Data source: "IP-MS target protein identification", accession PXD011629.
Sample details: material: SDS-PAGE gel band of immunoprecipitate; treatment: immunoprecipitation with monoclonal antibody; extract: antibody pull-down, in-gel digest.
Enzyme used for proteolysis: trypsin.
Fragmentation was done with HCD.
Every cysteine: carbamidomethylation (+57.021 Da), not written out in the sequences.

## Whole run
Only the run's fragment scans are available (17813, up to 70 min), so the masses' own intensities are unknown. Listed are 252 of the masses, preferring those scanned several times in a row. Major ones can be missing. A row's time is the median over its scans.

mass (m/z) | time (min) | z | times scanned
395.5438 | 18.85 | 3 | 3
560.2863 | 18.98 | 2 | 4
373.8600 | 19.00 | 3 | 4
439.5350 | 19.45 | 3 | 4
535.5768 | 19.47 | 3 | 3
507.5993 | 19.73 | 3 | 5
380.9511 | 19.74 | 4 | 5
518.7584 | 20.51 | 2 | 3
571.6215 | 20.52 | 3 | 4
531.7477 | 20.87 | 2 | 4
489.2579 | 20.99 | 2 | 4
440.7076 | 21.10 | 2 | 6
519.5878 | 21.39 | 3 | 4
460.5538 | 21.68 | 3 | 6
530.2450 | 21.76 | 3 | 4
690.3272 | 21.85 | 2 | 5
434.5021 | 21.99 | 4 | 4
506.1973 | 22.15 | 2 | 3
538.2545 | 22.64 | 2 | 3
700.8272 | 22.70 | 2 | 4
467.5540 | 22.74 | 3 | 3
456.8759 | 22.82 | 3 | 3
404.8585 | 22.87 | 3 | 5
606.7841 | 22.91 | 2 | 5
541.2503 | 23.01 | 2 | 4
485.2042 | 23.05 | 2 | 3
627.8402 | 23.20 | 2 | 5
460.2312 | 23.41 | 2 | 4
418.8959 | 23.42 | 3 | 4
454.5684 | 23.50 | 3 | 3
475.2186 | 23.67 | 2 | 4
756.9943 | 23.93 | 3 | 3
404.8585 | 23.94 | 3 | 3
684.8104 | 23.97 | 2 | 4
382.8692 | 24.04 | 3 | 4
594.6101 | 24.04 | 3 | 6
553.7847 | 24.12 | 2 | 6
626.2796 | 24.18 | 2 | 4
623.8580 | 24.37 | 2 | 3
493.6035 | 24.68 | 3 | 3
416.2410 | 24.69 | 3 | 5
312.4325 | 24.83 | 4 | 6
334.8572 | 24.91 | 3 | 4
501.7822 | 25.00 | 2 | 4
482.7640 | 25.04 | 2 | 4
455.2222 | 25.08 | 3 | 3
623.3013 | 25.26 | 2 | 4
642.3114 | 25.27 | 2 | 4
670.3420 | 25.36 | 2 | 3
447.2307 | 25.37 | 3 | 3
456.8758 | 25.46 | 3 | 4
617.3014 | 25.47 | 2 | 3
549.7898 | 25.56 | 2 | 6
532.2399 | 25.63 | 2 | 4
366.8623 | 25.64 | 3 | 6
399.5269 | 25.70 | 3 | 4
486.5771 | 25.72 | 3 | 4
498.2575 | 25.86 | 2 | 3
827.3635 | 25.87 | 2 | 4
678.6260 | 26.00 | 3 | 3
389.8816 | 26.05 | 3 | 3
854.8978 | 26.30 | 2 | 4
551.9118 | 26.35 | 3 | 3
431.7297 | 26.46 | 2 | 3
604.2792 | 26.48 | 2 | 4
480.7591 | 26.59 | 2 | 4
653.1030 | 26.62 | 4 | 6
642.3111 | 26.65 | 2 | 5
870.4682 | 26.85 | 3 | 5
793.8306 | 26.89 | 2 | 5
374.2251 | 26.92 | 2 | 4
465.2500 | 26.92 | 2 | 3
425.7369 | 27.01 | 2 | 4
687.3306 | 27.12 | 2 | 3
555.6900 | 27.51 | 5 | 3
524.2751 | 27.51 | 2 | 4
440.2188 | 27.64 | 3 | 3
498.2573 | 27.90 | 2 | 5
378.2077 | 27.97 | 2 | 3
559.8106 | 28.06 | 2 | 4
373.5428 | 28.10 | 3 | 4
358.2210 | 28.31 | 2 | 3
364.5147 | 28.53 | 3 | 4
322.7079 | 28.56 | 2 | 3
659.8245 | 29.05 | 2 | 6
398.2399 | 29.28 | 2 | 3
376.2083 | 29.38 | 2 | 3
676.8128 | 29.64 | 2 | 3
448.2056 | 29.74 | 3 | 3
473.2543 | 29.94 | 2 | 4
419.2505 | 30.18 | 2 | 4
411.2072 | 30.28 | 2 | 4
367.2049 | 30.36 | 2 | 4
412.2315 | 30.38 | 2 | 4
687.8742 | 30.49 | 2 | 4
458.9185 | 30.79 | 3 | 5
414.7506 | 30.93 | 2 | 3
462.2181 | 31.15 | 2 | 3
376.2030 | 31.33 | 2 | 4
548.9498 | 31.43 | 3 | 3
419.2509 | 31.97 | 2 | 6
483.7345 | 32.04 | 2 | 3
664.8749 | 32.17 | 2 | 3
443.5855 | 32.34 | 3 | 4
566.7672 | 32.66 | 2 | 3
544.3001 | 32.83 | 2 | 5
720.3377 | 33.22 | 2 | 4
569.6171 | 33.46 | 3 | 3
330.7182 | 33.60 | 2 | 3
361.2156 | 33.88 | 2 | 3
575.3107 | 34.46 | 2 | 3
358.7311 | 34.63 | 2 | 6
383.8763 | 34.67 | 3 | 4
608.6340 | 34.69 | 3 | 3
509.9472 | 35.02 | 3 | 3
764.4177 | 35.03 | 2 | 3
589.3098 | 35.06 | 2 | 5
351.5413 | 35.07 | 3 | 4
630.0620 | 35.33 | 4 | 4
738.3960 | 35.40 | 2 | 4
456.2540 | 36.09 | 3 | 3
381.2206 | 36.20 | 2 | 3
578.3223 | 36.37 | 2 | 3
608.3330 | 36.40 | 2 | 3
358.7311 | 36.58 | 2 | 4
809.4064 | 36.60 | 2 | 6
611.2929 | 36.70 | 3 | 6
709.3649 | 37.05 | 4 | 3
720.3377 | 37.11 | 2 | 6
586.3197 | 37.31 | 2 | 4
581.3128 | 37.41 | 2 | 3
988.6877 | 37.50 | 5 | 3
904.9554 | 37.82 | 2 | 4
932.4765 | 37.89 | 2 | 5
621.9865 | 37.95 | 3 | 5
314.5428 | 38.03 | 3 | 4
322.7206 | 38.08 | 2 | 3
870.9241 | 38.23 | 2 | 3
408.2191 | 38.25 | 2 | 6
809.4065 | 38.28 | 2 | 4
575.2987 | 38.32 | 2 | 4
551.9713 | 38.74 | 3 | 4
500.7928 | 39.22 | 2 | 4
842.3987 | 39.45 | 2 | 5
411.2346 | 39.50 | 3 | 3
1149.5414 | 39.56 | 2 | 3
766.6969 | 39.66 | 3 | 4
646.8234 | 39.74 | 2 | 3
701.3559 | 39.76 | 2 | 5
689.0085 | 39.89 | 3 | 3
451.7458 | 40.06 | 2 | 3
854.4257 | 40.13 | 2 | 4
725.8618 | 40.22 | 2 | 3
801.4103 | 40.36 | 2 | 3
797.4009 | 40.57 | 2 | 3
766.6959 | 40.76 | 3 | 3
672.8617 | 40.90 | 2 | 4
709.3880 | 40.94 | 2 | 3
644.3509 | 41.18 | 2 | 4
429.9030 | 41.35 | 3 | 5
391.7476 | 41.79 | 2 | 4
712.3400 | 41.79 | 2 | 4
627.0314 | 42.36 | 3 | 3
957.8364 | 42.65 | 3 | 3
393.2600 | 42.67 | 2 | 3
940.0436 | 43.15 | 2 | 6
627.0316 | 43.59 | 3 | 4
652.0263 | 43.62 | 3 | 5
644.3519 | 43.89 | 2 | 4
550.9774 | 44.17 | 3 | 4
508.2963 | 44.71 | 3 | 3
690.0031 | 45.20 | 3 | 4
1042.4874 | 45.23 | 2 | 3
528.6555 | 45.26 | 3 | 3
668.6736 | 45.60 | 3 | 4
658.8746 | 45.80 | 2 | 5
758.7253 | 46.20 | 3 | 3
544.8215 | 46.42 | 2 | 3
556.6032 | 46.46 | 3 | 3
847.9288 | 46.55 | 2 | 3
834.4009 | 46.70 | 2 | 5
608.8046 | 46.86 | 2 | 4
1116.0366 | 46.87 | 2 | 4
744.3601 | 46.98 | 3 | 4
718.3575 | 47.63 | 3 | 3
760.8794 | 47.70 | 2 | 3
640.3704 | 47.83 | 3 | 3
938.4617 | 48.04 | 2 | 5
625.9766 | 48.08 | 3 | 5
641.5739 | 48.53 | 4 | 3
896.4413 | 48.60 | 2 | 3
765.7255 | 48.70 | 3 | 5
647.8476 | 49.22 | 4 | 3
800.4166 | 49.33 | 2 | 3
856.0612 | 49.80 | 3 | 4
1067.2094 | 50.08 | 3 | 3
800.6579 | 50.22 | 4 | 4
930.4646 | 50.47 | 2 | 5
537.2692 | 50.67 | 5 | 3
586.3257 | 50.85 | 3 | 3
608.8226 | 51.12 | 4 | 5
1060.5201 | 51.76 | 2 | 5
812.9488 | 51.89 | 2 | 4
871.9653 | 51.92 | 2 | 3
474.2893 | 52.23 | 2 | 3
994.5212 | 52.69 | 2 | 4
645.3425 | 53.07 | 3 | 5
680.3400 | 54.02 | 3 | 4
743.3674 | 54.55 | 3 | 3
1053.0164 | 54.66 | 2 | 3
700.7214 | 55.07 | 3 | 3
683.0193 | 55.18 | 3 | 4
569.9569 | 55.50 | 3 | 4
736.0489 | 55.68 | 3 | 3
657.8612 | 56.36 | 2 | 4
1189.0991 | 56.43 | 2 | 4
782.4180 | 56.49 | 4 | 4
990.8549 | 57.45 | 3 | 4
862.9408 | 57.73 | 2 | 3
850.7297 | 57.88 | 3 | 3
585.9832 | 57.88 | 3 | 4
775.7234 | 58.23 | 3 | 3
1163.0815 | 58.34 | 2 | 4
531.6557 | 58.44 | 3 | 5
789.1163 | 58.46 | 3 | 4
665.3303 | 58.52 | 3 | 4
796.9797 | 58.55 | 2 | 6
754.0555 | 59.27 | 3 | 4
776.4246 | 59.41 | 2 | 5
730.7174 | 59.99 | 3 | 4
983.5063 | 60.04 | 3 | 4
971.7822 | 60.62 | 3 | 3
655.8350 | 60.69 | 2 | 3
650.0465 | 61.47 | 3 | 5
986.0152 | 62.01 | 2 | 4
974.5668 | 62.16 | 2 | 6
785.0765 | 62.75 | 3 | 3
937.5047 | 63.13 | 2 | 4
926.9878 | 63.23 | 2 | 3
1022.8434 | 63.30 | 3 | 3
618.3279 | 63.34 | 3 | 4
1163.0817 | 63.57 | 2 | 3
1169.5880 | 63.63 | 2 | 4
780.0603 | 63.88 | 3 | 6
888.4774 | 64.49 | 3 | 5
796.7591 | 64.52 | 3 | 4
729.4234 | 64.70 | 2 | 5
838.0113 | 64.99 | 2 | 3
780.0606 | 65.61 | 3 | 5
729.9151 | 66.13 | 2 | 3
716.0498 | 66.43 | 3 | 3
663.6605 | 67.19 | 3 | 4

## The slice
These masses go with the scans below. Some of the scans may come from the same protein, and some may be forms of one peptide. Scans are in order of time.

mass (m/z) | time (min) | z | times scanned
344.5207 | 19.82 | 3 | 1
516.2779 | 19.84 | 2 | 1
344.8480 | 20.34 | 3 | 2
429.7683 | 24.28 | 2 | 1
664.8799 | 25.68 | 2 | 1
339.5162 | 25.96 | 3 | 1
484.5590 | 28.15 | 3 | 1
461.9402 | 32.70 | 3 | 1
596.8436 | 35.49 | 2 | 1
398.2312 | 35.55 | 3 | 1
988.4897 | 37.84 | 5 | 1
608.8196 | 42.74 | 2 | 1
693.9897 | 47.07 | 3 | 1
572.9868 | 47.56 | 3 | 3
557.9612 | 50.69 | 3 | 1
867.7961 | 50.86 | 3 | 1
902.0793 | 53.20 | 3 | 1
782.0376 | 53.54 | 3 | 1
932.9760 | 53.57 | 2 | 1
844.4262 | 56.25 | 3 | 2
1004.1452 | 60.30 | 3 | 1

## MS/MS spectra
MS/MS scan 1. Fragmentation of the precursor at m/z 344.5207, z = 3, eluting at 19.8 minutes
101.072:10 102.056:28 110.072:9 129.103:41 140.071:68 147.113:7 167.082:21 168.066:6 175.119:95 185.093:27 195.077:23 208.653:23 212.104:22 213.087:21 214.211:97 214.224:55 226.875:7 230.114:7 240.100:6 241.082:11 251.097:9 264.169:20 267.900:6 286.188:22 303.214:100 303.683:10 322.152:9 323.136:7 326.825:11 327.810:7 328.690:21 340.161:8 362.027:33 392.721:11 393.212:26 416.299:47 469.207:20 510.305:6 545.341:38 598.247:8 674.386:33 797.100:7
Annotation: {"y1": 175.12, "y2": 303.21, "y3": 416.30, "y3++": 208.65, "y4": 545.34, "y5": 674.39, "b2": 230.11, "y2-NH3": 286.19, "y4-H2O++": 264.17, "y5-H2O++": 328.69, "y6-H2O++": 392.72, "y6-NH3++": 393.21, "b2-H2O": 212.10, "b2-NH3": 213.09, "b3-H2O": 340.16, "b4-H2O": 469.21, "b5-H2O": 598.25, "a1": 101.07, "Imm-E": 102.06}
Peptide: QTQEEIKR [99%]
Protein: Oxysterol-binding protein-related protein 8 (OSBPL8, Q9BZF1, Homo sapiens)

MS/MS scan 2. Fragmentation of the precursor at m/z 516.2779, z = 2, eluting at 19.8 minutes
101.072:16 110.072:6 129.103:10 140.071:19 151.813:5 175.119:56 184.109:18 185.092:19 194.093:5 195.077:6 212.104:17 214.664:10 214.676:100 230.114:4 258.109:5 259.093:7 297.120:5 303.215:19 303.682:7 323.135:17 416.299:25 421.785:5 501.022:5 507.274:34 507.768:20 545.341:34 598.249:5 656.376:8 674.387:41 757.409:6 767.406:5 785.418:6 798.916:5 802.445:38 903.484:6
Same neutral mass as scan 1, at another charge and at about the same time. Shared peaks include scan 1's b2, y1, y2, y3, y4 and y5.
Annotation: {"y1": 175.12, "y2": 303.22, "y3": 416.30, "y4": 545.34, "y5": 674.39, "y6": 802.45, "y7": 903.48, "b2": 230.11, "y5-H2O": 656.38, "y6-NH3": 785.42, "b2-H2O": 212.10, "b5-H2O": 598.25, "a1": 101.07, "prec-H2O++": 507.27, "prec-NH3++": 507.77, "int(QE)": 258.11, "int(EE)": 259.09}
Peptide: QTQEEIKR [99%]
Protein: Oxysterol-binding protein-related protein 8 (OSBPL8, Q9BZF1, Homo sapiens)

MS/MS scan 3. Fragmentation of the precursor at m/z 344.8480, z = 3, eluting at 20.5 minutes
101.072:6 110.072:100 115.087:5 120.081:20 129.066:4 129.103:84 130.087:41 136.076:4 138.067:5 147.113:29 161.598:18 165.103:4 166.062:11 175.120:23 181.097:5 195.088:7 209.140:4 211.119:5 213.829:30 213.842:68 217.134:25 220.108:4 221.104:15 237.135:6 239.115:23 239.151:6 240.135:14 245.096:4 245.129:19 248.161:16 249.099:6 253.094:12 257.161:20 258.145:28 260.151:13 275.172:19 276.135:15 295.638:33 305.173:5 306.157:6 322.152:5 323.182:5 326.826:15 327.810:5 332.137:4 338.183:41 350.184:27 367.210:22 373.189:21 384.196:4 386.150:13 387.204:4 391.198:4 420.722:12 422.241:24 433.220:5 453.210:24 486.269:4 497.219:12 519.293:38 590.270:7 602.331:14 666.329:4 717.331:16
Annotation: {"y1": 147.11, "y2": 275.17, "y3": 422.24, "y4": 519.29, "y4++": 260.15, "y5": 666.33, "b3": 367.21, "b5++": 306.16, "y1-H2O": 129.10, "y1-NH3": 130.09, "y2-H2O": 257.16, "y2-NH3": 258.15, "y5-CH4SO": 602.33, "b3-NH3": 350.18, "b4-NH3": 497.22, "int(PFQ)": 373.19, "int(THM(+15.99))": 386.15, "Imm-Q": 101.07, "Imm-H": 110.07, "Imm-F": 120.08}
Peptide: KTHM(+15.99)PFQK [99%]
Protein: Galectin-9 (LGALS9, O00182, Homo sapiens)

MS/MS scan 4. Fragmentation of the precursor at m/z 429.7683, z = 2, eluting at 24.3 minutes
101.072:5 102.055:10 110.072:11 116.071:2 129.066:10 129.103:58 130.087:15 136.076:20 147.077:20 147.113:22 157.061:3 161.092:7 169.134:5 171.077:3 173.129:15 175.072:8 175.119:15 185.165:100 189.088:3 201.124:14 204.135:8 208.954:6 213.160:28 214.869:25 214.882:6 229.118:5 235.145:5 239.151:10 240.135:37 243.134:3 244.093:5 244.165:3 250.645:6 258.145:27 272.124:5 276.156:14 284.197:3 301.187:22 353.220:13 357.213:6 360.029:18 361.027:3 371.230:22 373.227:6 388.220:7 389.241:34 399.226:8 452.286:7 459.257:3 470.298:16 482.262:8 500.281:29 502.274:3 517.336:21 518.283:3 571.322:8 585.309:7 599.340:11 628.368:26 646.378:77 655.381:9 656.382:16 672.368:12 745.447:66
Annotation: {"y1": 147.11, "y2": 276.16, "y3": 389.24, "y4": 517.34, "y5": 646.38, "y6": 745.45, "y6++": 373.23, "b2": 213.16, "b4": 470.30, "y1-H2O": 129.10, "y1-NH3": 130.09, "y2-H2O": 258.15, "y3-H2O": 371.23, "y5-H2O": 628.37, "b4-H2O": 452.29, "a2": 185.17, "int(VE-CO)": 201.12, "int(VE)": 229.12, "int(LE)": 243.13, "int(VEK)": 357.21, "Imm-E": 102.06}
Peptide: IVEKLEK [90%]

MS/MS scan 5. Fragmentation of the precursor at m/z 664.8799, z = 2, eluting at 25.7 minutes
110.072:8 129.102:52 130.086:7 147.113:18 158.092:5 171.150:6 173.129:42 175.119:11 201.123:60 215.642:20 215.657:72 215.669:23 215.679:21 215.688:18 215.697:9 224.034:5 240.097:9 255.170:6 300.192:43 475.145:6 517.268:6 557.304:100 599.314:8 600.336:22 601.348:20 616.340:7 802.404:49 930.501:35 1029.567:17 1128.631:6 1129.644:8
Annotation: {"y1": 147.11, "y5": 517.27, "y6": 616.34, "y8": 802.40, "y9": 930.50, "y10": 1029.57, "y11": 1128.63, "b2": 201.12, "b3": 300.19, "y1-H2O": 129.10, "y1-NH3": 130.09, "y6-NH3": 599.31, "a2": 173.13, "y11 iso1": 1129.64}
Peptide: TVVVKGEVNANAK [99%]
Protein: Galectin-8 (LGALS8, O00214, Homo sapiens)

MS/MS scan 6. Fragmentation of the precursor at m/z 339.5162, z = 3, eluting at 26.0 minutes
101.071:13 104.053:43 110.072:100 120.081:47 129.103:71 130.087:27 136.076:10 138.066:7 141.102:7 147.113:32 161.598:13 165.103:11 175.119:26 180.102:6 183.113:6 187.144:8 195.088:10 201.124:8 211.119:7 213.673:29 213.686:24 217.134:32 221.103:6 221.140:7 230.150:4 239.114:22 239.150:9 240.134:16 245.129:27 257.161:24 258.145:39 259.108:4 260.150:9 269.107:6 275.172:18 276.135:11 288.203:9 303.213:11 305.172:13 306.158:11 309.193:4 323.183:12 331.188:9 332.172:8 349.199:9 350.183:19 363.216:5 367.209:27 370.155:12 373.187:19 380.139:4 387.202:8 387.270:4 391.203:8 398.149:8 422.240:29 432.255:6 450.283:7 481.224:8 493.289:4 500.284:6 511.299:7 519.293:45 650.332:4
Compared with scan 3, this peptide measures about 16.00 Da lighter. The peaks in common include that scan's b3, y1, y2, y3, y4 and y4++. Moved by the same mass: that scan's y5 to 650.33.
Annotation: {"y1": 147.11, "y2": 275.17, "y3": 422.24, "y4": 519.29, "y4++": 260.15, "y5": 650.33, "b2": 230.15, "b3": 367.21, "y1-H2O": 129.10, "y1-NH3": 130.09, "y2-H2O": 257.16, "y2-NH3": 258.15, "b3-H2O": 349.20, "b3-NH3": 350.18, "b4-NH3": 481.22, "int(TH-CO)": 211.12, "int(PF-CO)": 217.13, "int(TH-H2O)": 221.10, "int(TH)": 239.11, "int(PF)": 245.13, "int(HM)": 269.11, "int(FQ)": 276.14, "int(THM)": 370.16, "int(PFQ)": 373.19, "Imm-Q": 101.07, "Imm-M": 104.05, "Imm-H": 110.07, "Imm-F": 120.08}
Peptide: KTHMPFQK [99%]
Protein: Galectin-9 (LGALS9, O00182, Homo sapiens)

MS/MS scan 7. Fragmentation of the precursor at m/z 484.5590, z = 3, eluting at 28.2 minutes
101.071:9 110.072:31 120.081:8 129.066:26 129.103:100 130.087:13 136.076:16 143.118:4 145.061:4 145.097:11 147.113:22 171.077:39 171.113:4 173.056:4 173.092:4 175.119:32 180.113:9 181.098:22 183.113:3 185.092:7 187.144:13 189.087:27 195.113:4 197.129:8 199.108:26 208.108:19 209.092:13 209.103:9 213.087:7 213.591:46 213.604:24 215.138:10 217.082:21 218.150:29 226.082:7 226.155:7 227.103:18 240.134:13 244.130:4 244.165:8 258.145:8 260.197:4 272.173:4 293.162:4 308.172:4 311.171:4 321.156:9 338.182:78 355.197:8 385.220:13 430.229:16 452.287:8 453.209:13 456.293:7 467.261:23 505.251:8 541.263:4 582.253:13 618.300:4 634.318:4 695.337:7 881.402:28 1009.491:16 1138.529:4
Annotation: {"y1": 175.12, "y2": 338.18, "y3": 453.21, "y4": 582.25, "y5": 695.34, "y7": 881.40, "y8": 1009.49, "y8++": 505.25, "y9": 1138.53, "y10++": 618.30, "b2": 217.08, "y2-NH3": 321.16, "a2": 189.09, "int(PEK)": 355.20, "int(PEKGE)": 541.26, "Imm-Y": 136.08}
Peptide: TDPEKGEIEDYR [99%]
Protein: Polyribonucleotide nucleotidyltransferase 1, mitochondrial (PNPT1, Q8TCS8, Homo sapiens)

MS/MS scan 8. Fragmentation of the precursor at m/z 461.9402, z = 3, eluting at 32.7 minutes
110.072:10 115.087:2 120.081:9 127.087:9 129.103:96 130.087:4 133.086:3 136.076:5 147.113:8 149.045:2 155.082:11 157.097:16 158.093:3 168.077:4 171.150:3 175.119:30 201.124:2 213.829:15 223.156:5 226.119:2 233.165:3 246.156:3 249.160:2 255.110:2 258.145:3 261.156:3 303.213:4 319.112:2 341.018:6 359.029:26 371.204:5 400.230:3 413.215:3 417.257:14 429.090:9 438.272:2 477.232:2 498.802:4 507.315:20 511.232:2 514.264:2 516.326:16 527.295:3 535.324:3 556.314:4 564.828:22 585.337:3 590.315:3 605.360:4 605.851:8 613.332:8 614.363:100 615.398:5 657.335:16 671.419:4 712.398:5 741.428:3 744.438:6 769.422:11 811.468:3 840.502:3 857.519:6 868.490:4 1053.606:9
Annotation: {"y1": 175.12, "y2": 303.21, "y3": 417.26, "y4": 516.33, "y5": 615.40, "y6": 744.44, "y7": 857.52, "y8++": 507.32, "y9++": 564.83, "y10++": 614.36, "b2": 157.10, "b5": 527.30, "b7": 769.42, "b8": 868.49, "y1-NH3": 158.09, "y3-NH3": 400.23, "y7-NH3": 840.50, "y8-NH3++": 498.80, "y9-NH3++": 556.31, "y10-NH3++": 605.85, "a2": 129.10, "a7": 741.43, "int(VDR)": 371.20, "int(DRLE)": 514.26}
Peptide: GVVDRLEVVNKR [99%]
Protein: Mitochondrial inner membrane m-AAA protease component AFG3L2 (AFG3L2, Q9Y4W6, Homo sapiens)

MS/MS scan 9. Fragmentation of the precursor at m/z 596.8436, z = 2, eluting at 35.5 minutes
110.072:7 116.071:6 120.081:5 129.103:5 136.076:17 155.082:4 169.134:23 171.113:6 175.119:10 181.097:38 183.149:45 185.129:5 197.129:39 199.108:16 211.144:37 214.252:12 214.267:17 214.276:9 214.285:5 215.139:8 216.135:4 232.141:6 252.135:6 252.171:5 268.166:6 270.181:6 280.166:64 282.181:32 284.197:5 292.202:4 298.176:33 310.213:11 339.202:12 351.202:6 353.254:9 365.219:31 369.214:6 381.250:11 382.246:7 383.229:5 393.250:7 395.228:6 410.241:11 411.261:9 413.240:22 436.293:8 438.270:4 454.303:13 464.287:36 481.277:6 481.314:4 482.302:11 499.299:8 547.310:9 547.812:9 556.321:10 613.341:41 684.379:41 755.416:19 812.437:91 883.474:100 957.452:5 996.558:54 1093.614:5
Annotation: {"y1": 175.12, "y2": 232.14, "y5": 499.30, "y6": 556.32, "y7": 613.34, "y8": 684.38, "y9": 755.42, "y10": 812.44, "y11": 883.47, "y12": 996.56, "y13": 1093.61, "y13++": 547.31, "b2": 197.13, "b3": 310.21, "b4": 381.25, "b5": 438.27, "b3-H2O": 292.20, "a2": 169.13, "a4": 353.25, "int(GP)": 155.08, "int(GI)": 171.11, "int(PL-CO)": 183.15, "int(LA)": 185.13, "int(PL)": 211.14, "int(PGI)": 268.17, "int(PLA)": 282.18, "int(PLAG)": 339.20, "int(PLAGA)": 410.24, "int(PLAGAA)": 481.28, "y13++ iso1": 547.81}
Peptide: VPLAGAAGGPGIGR [99%]
Protein: Small nuclear ribonucleoprotein-associated proteins B and B' (SNRPB, P14678, Homo sapiens)

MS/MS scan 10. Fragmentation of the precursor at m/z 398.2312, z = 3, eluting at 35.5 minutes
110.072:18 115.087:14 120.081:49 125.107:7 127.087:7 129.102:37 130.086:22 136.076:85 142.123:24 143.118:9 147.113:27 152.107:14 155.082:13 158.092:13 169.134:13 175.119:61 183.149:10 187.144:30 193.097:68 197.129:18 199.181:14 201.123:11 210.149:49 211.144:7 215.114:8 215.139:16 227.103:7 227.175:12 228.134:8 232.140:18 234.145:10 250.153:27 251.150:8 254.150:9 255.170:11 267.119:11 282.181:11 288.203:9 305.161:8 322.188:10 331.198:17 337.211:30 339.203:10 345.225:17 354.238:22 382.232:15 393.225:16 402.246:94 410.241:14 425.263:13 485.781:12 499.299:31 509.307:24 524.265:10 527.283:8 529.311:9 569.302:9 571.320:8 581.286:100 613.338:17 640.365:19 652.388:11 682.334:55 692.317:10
Same neutral mass as scan 9, in a different charge state and at about the same time. Shared peaks include that scan's b2, y1, y2, y5 and y7.
Annotation: {"y1": 175.12, "y2": 232.14, "y3": 345.23, "y4": 402.25, "y5": 499.30, "y5++": 250.15, "y7": 613.34, "b2": 197.13, "b6": 509.31, "y1-NH3": 158.09, "y2-NH3": 215.11, "a2": 169.13, "int(GIG)": 228.13, "int(PLA)": 282.18, "int(PLAG)": 339.20, "int(PLAGA)": 410.24}
Peptide: VPLAGAAGGPGIGR [99%]
Protein: Small nuclear ribonucleoprotein-associated proteins B and B' (SNRPB, P14678, Homo sapiens)

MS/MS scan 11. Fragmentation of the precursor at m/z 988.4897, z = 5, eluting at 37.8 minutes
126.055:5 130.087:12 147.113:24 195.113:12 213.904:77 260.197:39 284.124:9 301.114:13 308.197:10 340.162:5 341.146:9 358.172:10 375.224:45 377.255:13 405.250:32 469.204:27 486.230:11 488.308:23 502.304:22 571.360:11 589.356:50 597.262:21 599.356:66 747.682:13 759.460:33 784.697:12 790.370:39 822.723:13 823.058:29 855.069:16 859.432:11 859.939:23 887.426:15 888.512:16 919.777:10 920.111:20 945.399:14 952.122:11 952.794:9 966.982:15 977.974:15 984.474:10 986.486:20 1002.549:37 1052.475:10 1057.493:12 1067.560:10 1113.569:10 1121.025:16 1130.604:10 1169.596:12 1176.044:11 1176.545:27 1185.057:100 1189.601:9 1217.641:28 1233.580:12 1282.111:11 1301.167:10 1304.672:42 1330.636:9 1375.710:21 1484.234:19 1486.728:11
Annotation: none
Peptide: no reliable match

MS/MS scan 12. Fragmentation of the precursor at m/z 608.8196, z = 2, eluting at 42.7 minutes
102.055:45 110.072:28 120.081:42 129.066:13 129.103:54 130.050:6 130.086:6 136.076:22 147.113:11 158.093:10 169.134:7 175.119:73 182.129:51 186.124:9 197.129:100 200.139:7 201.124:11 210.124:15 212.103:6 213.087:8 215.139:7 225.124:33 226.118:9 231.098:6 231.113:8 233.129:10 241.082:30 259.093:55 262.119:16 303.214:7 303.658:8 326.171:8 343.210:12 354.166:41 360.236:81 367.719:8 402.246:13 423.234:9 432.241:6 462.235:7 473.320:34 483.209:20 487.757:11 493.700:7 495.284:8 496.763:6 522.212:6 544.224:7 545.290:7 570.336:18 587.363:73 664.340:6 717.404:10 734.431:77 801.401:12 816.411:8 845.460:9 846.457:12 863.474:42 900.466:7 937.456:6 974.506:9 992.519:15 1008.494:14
Annotation: {"y1": 175.12, "y2": 303.21, "y3": 360.24, "y4": 473.32, "y5": 587.36, "y6": 734.43, "y6++": 367.72, "y7": 863.47, "y7++": 432.24, "y8": 992.52, "y8++": 496.76, "b2": 225.12, "b3": 354.17, "b4": 483.21, "y1-NH3": 158.09, "y3-NH3": 343.21, "y5-NH3": 570.34, "y6-NH3": 717.40, "y7-H2O": 845.46, "y7-H2O++": 423.23, "y8-H2O": 974.51, "y8-H2O++": 487.76, "a2": 197.13, "a3": 326.17, "int(GK)": 186.12, "int(EE-CO)": 231.10, "int(EE-H2O)": 241.08, "int(EE)": 259.09, "int(FN)": 262.12, "Imm-E": 102.06, "Imm-F": 120.08}
Peptide: (-17.03)-QIEEFNIGKR [99%]
Protein: Small ribosomal subunit protein uS9m (MRPS9, P82933, Homo sapiens)

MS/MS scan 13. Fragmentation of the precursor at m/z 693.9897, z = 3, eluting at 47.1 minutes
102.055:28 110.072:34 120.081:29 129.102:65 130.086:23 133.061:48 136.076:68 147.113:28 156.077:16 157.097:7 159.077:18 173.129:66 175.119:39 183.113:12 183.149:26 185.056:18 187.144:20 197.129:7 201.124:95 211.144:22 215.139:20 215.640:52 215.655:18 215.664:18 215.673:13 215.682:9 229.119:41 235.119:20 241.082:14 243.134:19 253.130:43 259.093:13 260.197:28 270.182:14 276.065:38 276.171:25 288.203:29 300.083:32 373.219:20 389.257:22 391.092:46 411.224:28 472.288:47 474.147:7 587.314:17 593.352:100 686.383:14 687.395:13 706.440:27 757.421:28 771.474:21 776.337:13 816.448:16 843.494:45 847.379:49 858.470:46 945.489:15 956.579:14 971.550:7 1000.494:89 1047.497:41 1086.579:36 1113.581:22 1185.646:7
Annotation: {"y1": 175.12, "y2": 288.20, "y5": 593.35, "y6": 706.44, "y7": 843.49, "y8": 956.58, "b2": 276.07, "b3": 391.09, "int(NDDE)": 474.15, "Imm-E": 102.06, "Imm-H": 110.07, "Imm-F": 120.08}
Peptide: DCDINDDEFLHLPAHLR [99%]
Protein: Mitochondrial import inner membrane translocase subunit Tim29 (TIMM29, Q9BSF4, Homo sapiens)
Probable co-eluting peptide: SLVDLTAVDVPTR (2+), giving b2 201.12, y3 373.22, y4 472.29, y5 587.31, y6 686.38, y7 757.42, y8 858.47, y9 971.55, y10 1086.58, y11 1185.65

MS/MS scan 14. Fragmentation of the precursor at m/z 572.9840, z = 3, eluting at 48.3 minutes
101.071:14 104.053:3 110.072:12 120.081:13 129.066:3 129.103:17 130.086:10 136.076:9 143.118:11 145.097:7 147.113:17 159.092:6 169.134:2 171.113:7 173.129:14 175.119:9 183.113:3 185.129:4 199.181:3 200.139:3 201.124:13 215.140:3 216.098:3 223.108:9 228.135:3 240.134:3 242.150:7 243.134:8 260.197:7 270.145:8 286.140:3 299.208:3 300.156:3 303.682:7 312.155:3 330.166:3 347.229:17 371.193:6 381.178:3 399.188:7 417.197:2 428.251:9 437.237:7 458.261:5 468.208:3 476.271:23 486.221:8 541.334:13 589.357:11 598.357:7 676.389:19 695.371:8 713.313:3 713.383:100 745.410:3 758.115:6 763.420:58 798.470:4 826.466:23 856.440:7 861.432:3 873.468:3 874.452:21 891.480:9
Annotation: {"y1": 147.11, "y2": 260.20, "y3": 347.23, "y4": 476.27, "y5": 589.36, "y6": 676.39, "y7": 763.42, "y8": 891.48, "b3": 299.21, "b4": 428.25, "b5": 541.33, "b6": 598.36, "b7": 713.38, "b8": 826.47, "y1-H2O": 129.10, "y1-NH3": 130.09, "y4-H2O": 458.26, "y7-H2O": 745.41, "y8-H2O": 873.47, "y8-NH3": 874.45, "y8-H2O++": 437.24, "b7-H2O": 695.37, "a8": 798.47, "int(GI-CO)": 143.12, "int(GI)": 171.11, "int(SI-CO)": 173.13, "int(SI-H2O)": 183.11, "int(SI)": 201.12, "int(IE-CO)": 215.14, "int(QS)": 216.10, "int(IQ)": 242.15, "int(IE)": 243.13, "int(LGD)": 286.14, "int(GIE)": 300.16, "int(SIE-H2O)": 312.16, "int(SIE)": 330.17, "int(SSIE)": 417.20, "Imm-Q": 101.07}
Peptide: KGIELGDIQSSIESIK [99%]
Protein: Oxysterol-binding protein-related protein 8 (OSBPL8, Q9BZF1, Homo sapiens)

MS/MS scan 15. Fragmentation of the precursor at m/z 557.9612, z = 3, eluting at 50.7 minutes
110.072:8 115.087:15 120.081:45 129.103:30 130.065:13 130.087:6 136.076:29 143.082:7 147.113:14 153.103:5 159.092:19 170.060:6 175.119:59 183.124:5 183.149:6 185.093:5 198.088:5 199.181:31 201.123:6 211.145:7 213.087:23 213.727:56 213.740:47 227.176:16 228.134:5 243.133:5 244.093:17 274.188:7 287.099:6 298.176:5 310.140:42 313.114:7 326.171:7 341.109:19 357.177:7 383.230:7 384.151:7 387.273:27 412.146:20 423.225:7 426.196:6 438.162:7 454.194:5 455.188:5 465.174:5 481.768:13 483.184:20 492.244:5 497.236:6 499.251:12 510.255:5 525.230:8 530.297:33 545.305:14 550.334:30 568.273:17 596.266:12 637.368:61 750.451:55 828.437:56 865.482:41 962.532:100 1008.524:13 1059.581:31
Annotation: none
Peptide: not identified

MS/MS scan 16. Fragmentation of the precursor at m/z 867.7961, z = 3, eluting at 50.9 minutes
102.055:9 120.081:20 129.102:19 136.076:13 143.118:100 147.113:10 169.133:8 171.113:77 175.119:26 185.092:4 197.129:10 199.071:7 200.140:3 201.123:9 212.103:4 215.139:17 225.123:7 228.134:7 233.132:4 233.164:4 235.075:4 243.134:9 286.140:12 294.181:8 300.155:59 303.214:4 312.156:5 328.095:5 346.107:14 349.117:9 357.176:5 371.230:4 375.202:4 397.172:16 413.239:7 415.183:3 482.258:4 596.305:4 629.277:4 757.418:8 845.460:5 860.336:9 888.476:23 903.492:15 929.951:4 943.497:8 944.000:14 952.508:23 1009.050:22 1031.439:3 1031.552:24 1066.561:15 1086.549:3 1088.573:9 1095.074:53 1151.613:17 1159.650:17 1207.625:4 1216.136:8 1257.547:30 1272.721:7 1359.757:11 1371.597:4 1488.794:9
Relative to scan 2, this peptide measures about 1569.83 Da heavier. The peaks in common include scan 2's y1, y2 and y7.
Annotation: {"y1": 175.12, "y2": 303.21, "y7": 903.49, "y8": 1031.55, "y9": 1159.65, "y10": 1272.72, "y11": 1359.76, "y12": 1488.79, "y15++": 888.48, "y16++": 952.51, "y17++": 1009.05, "y18++": 1066.56, "y19++": 1095.07, "y20++": 1151.61, "y21++": 1216.14, "b2": 171.11, "b3": 300.16, "b4": 413.24, "y3-NH3++": 200.14, "y16-H2O++": 943.50, "y16-NH3++": 944.00, "y21-NH3++": 1207.63, "a2": 143.12, "int(SI)": 201.12, "int(IE-CO)": 215.14, "int(IE-H2O)": 225.12, "int(IE)": 243.13, "int(LGD)": 286.14, "int(DIQ)": 357.18, "int(EIK)": 371.23, "int(ELGD)": 415.18, "Imm-E": 102.06}
Peptide: GIELGDIQSSIESIKQTQEEIKR [99%]
Protein: Oxysterol-binding protein-related protein 8 (OSBPL8, Q9BZF1, Homo sapiens)

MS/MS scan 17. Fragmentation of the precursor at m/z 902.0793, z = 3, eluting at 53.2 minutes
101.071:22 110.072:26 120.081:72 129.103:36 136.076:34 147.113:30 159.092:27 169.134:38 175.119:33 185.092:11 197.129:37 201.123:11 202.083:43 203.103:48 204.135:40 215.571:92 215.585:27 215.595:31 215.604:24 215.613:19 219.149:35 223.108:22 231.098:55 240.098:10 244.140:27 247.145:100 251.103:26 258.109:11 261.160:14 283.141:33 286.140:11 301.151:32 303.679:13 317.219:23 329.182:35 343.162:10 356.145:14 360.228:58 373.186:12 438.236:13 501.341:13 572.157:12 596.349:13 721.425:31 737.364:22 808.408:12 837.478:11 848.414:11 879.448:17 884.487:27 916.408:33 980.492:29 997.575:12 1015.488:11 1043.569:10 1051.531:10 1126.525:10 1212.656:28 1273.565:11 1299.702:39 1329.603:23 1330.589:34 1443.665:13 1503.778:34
Annotation: none
Peptide: not identified
A peptide near this m/z would explain some peaks: NSVGFSSQLYGYALLGK (2+), giving y1 147.11, b2 202.08, y2 204.14, b3 301.15, y3 317.22, y5 501.34, y7 721.43, y8 884.49, y9 997.58, y11 1212.66, y12 1299.70, y14 1503.78

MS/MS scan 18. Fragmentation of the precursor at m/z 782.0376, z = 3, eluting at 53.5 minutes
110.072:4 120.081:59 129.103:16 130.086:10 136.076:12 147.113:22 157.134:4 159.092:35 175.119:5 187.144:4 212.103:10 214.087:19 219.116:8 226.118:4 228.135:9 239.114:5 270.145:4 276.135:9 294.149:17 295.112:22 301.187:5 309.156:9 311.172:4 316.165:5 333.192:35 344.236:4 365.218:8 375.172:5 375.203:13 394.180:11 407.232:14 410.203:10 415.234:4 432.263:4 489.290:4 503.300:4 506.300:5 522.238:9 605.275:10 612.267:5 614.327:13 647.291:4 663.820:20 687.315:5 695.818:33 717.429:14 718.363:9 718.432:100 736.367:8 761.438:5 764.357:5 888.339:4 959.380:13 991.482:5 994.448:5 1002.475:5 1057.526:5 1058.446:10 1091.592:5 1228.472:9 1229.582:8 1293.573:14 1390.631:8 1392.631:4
Annotation: {"y1": 147.11, "y2": 333.19, "y3": 432.26, "y4": 503.30, "y11": 1293.57, "y11++": 647.29, "y12": 1390.63, "y12++": 695.82, "b2": 295.11, "b3": 394.18, "b4": 522.24, "b6": 736.37, "y1-H2O": 129.10, "y1-NH3": 130.09, "y2-NH3": 316.17, "y3-NH3": 415.23, "y5-H2O": 614.33, "y11-CH4SO": 1229.58, "y12-CH4SO++": 663.82, "y12-NH3++": 687.32, "b5-H2O": 605.28, "b6-H2O": 718.36, "int(PN)": 212.10, "int(VQ)": 228.14, "int(PPN)": 309.16, "int(M(+15.99)VQ)": 375.17, "int(PPNT)": 410.20, "int(PPNTSD)": 612.27, "Imm-F": 120.08, "Imm-W": 159.09}
Peptide: FM(+15.99)VQTIFAPPNTSDM(+15.99)EAVWK [99%]
Protein: Vesicle-associated membrane protein-associated protein A (VAPA, Q9P0L0, Homo sapiens)

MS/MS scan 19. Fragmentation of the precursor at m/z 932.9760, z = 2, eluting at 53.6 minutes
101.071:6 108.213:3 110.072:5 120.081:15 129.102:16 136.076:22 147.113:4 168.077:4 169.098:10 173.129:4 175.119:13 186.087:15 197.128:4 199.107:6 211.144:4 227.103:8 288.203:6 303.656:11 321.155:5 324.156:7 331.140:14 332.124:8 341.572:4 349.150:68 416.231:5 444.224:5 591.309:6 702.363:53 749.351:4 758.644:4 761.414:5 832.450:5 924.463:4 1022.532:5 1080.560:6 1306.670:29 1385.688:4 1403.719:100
Annotation: {"y1": 175.12, "y2": 288.20, "y5": 591.31, "y7": 761.41, "y8": 832.45, "y10": 1080.56, "y12": 1306.67, "y13": 1403.72, "y13++": 702.36, "b2": 186.09, "b3": 349.15, "b2-H2O": 168.08, "b3-H2O": 331.14, "b3-NH3": 332.12, "b4-H2O": 444.22, "a1": 101.07, "a3": 321.16, "prec-NH3++": 924.46, "int(PE-CO)": 199.11, "int(LP)": 211.14, "int(PE)": 227.10, "int(PPE)": 324.16, "Imm-F": 120.08, "Imm-Y": 136.08}
Peptide: QGYLPPEFTAGLSSELR [99%]
Protein: Membrane-associated tyrosine- and threonine-specific cdc2-inhibitory kinase (PKMYT1, Q99640, Homo sapiens)

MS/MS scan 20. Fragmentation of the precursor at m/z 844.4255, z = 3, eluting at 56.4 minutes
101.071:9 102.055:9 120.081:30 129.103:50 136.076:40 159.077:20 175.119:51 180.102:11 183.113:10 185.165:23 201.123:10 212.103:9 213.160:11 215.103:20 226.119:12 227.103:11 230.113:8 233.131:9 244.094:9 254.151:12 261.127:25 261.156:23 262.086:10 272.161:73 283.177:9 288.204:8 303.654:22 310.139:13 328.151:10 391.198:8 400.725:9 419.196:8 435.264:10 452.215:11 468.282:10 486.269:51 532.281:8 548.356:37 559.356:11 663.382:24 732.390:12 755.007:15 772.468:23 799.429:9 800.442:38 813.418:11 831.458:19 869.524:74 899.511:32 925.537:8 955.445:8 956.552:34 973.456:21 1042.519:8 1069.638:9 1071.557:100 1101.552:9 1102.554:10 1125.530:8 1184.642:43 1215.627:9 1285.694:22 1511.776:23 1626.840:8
Annotation: {"y1": 175.12, "y2": 288.20, "y4": 548.36, "y5": 663.38, "y6": 800.44, "y6++": 400.73, "y7": 899.51, "y9": 1071.56, "y10": 1184.64, "y11": 1285.69, "y13": 1511.78, "y15++": 813.42, "b2": 159.08, "b3": 272.16, "b5": 532.28, "b3-H2O": 254.15, "b5-CH4SO": 468.28, "int(GGP)": 212.10, "int(DV)": 215.10, "int(PE)": 227.10, "int(LM(+15.99)-CO)": 233.13, "int(LM(+15.99))": 261.13, "int(NM(+15.99))": 262.09, "int(PET-H2O)": 310.14, "int(PET)": 328.15, "Imm-E": 102.06, "Imm-F": 120.08}
Peptide: TGILM(+15.99)LNM(+15.99)GGPETLGDVHDFLLR [99%]
Protein: Ferrochelatase, mitochondrial (FECH, P22830, Homo sapiens)

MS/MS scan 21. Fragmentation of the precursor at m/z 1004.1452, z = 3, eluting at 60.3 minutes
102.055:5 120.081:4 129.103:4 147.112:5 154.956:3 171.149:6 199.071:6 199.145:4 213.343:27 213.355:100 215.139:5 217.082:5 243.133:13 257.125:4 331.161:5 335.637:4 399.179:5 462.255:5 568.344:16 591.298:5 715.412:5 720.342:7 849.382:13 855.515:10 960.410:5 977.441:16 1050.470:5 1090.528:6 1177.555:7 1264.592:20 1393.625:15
Annotation: {"y1": 147.11, "y4": 462.26, "y5": 591.30, "y6": 720.34, "y7": 849.38, "y8": 977.44, "y9": 1090.53, "y10": 1177.56, "y11": 1264.59, "y12": 1393.63, "b2": 199.15, "b6": 568.34, "b7": 715.41, "y1-H2O": 129.10, "y8-NH3": 960.41, "a2": 171.15, "int(SE-H2O)": 199.07, "int(EL-CO)": 215.14, "int(SE)": 217.08, "int(EL)": 243.13, "int(AGQ)": 257.13, "Imm-E": 102.06, "Imm-F": 120.08}
Peptide: VVAGQIFLDSEESELESSIQEEEDSLK [99%]
Protein: Protein sel-1 homolog 1 (SEL1L, Q9UBV2, Homo sapiens)

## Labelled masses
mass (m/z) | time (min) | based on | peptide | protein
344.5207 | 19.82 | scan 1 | QTQEEIKR | OSBPL8
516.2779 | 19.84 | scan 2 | QTQEEIKR | OSBPL8
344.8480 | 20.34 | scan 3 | KTHM(+15.99)PFQK | LGALS9
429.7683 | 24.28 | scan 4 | IVEKLEK | -
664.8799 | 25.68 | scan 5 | TVVVKGEVNANAK | LGALS8
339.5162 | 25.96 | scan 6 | KTHMPFQK | LGALS9
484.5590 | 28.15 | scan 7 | TDPEKGEIEDYR | PNPT1
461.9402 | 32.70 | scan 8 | GVVDRLEVVNKR | AFG3L2
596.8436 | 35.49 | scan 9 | VPLAGAAGGPGIGR | SNRPB
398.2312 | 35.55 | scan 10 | VPLAGAAGGPGIGR | SNRPB
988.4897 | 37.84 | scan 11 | no label | -
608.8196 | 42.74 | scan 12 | (-17.03)-QIEEFNIGKR | MRPS9
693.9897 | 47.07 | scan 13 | DCDINDDEFLHLPAHLR | TIMM29
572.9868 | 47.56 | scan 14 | KGIELGDIQSSIESIK | OSBPL8
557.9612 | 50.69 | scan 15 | no label | -
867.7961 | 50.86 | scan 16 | GIELGDIQSSIESIKQTQEEIKR | OSBPL8
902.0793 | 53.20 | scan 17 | no label | -
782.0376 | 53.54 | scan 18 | FM(+15.99)VQTIFAPPNTSDM(+15.99)EAVWK | VAPA
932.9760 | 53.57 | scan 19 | QGYLPPEFTAGLSSELR | PKMYT1
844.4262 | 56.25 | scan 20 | TGILM(+15.99)LNM(+15.99)GGPETLGDVHDFLLR | FECH
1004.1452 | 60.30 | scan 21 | VVAGQIFLDSEESELESSIQEEEDSLK | SEL1L

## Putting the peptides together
- Scans 1, 2, 14 and 16: 3 peptides of Oxysterol-binding protein-related protein 8 (OSBPL8, Q9BZF1, Homo sapiens). These scans cover residues 823-846 of its 889 residues.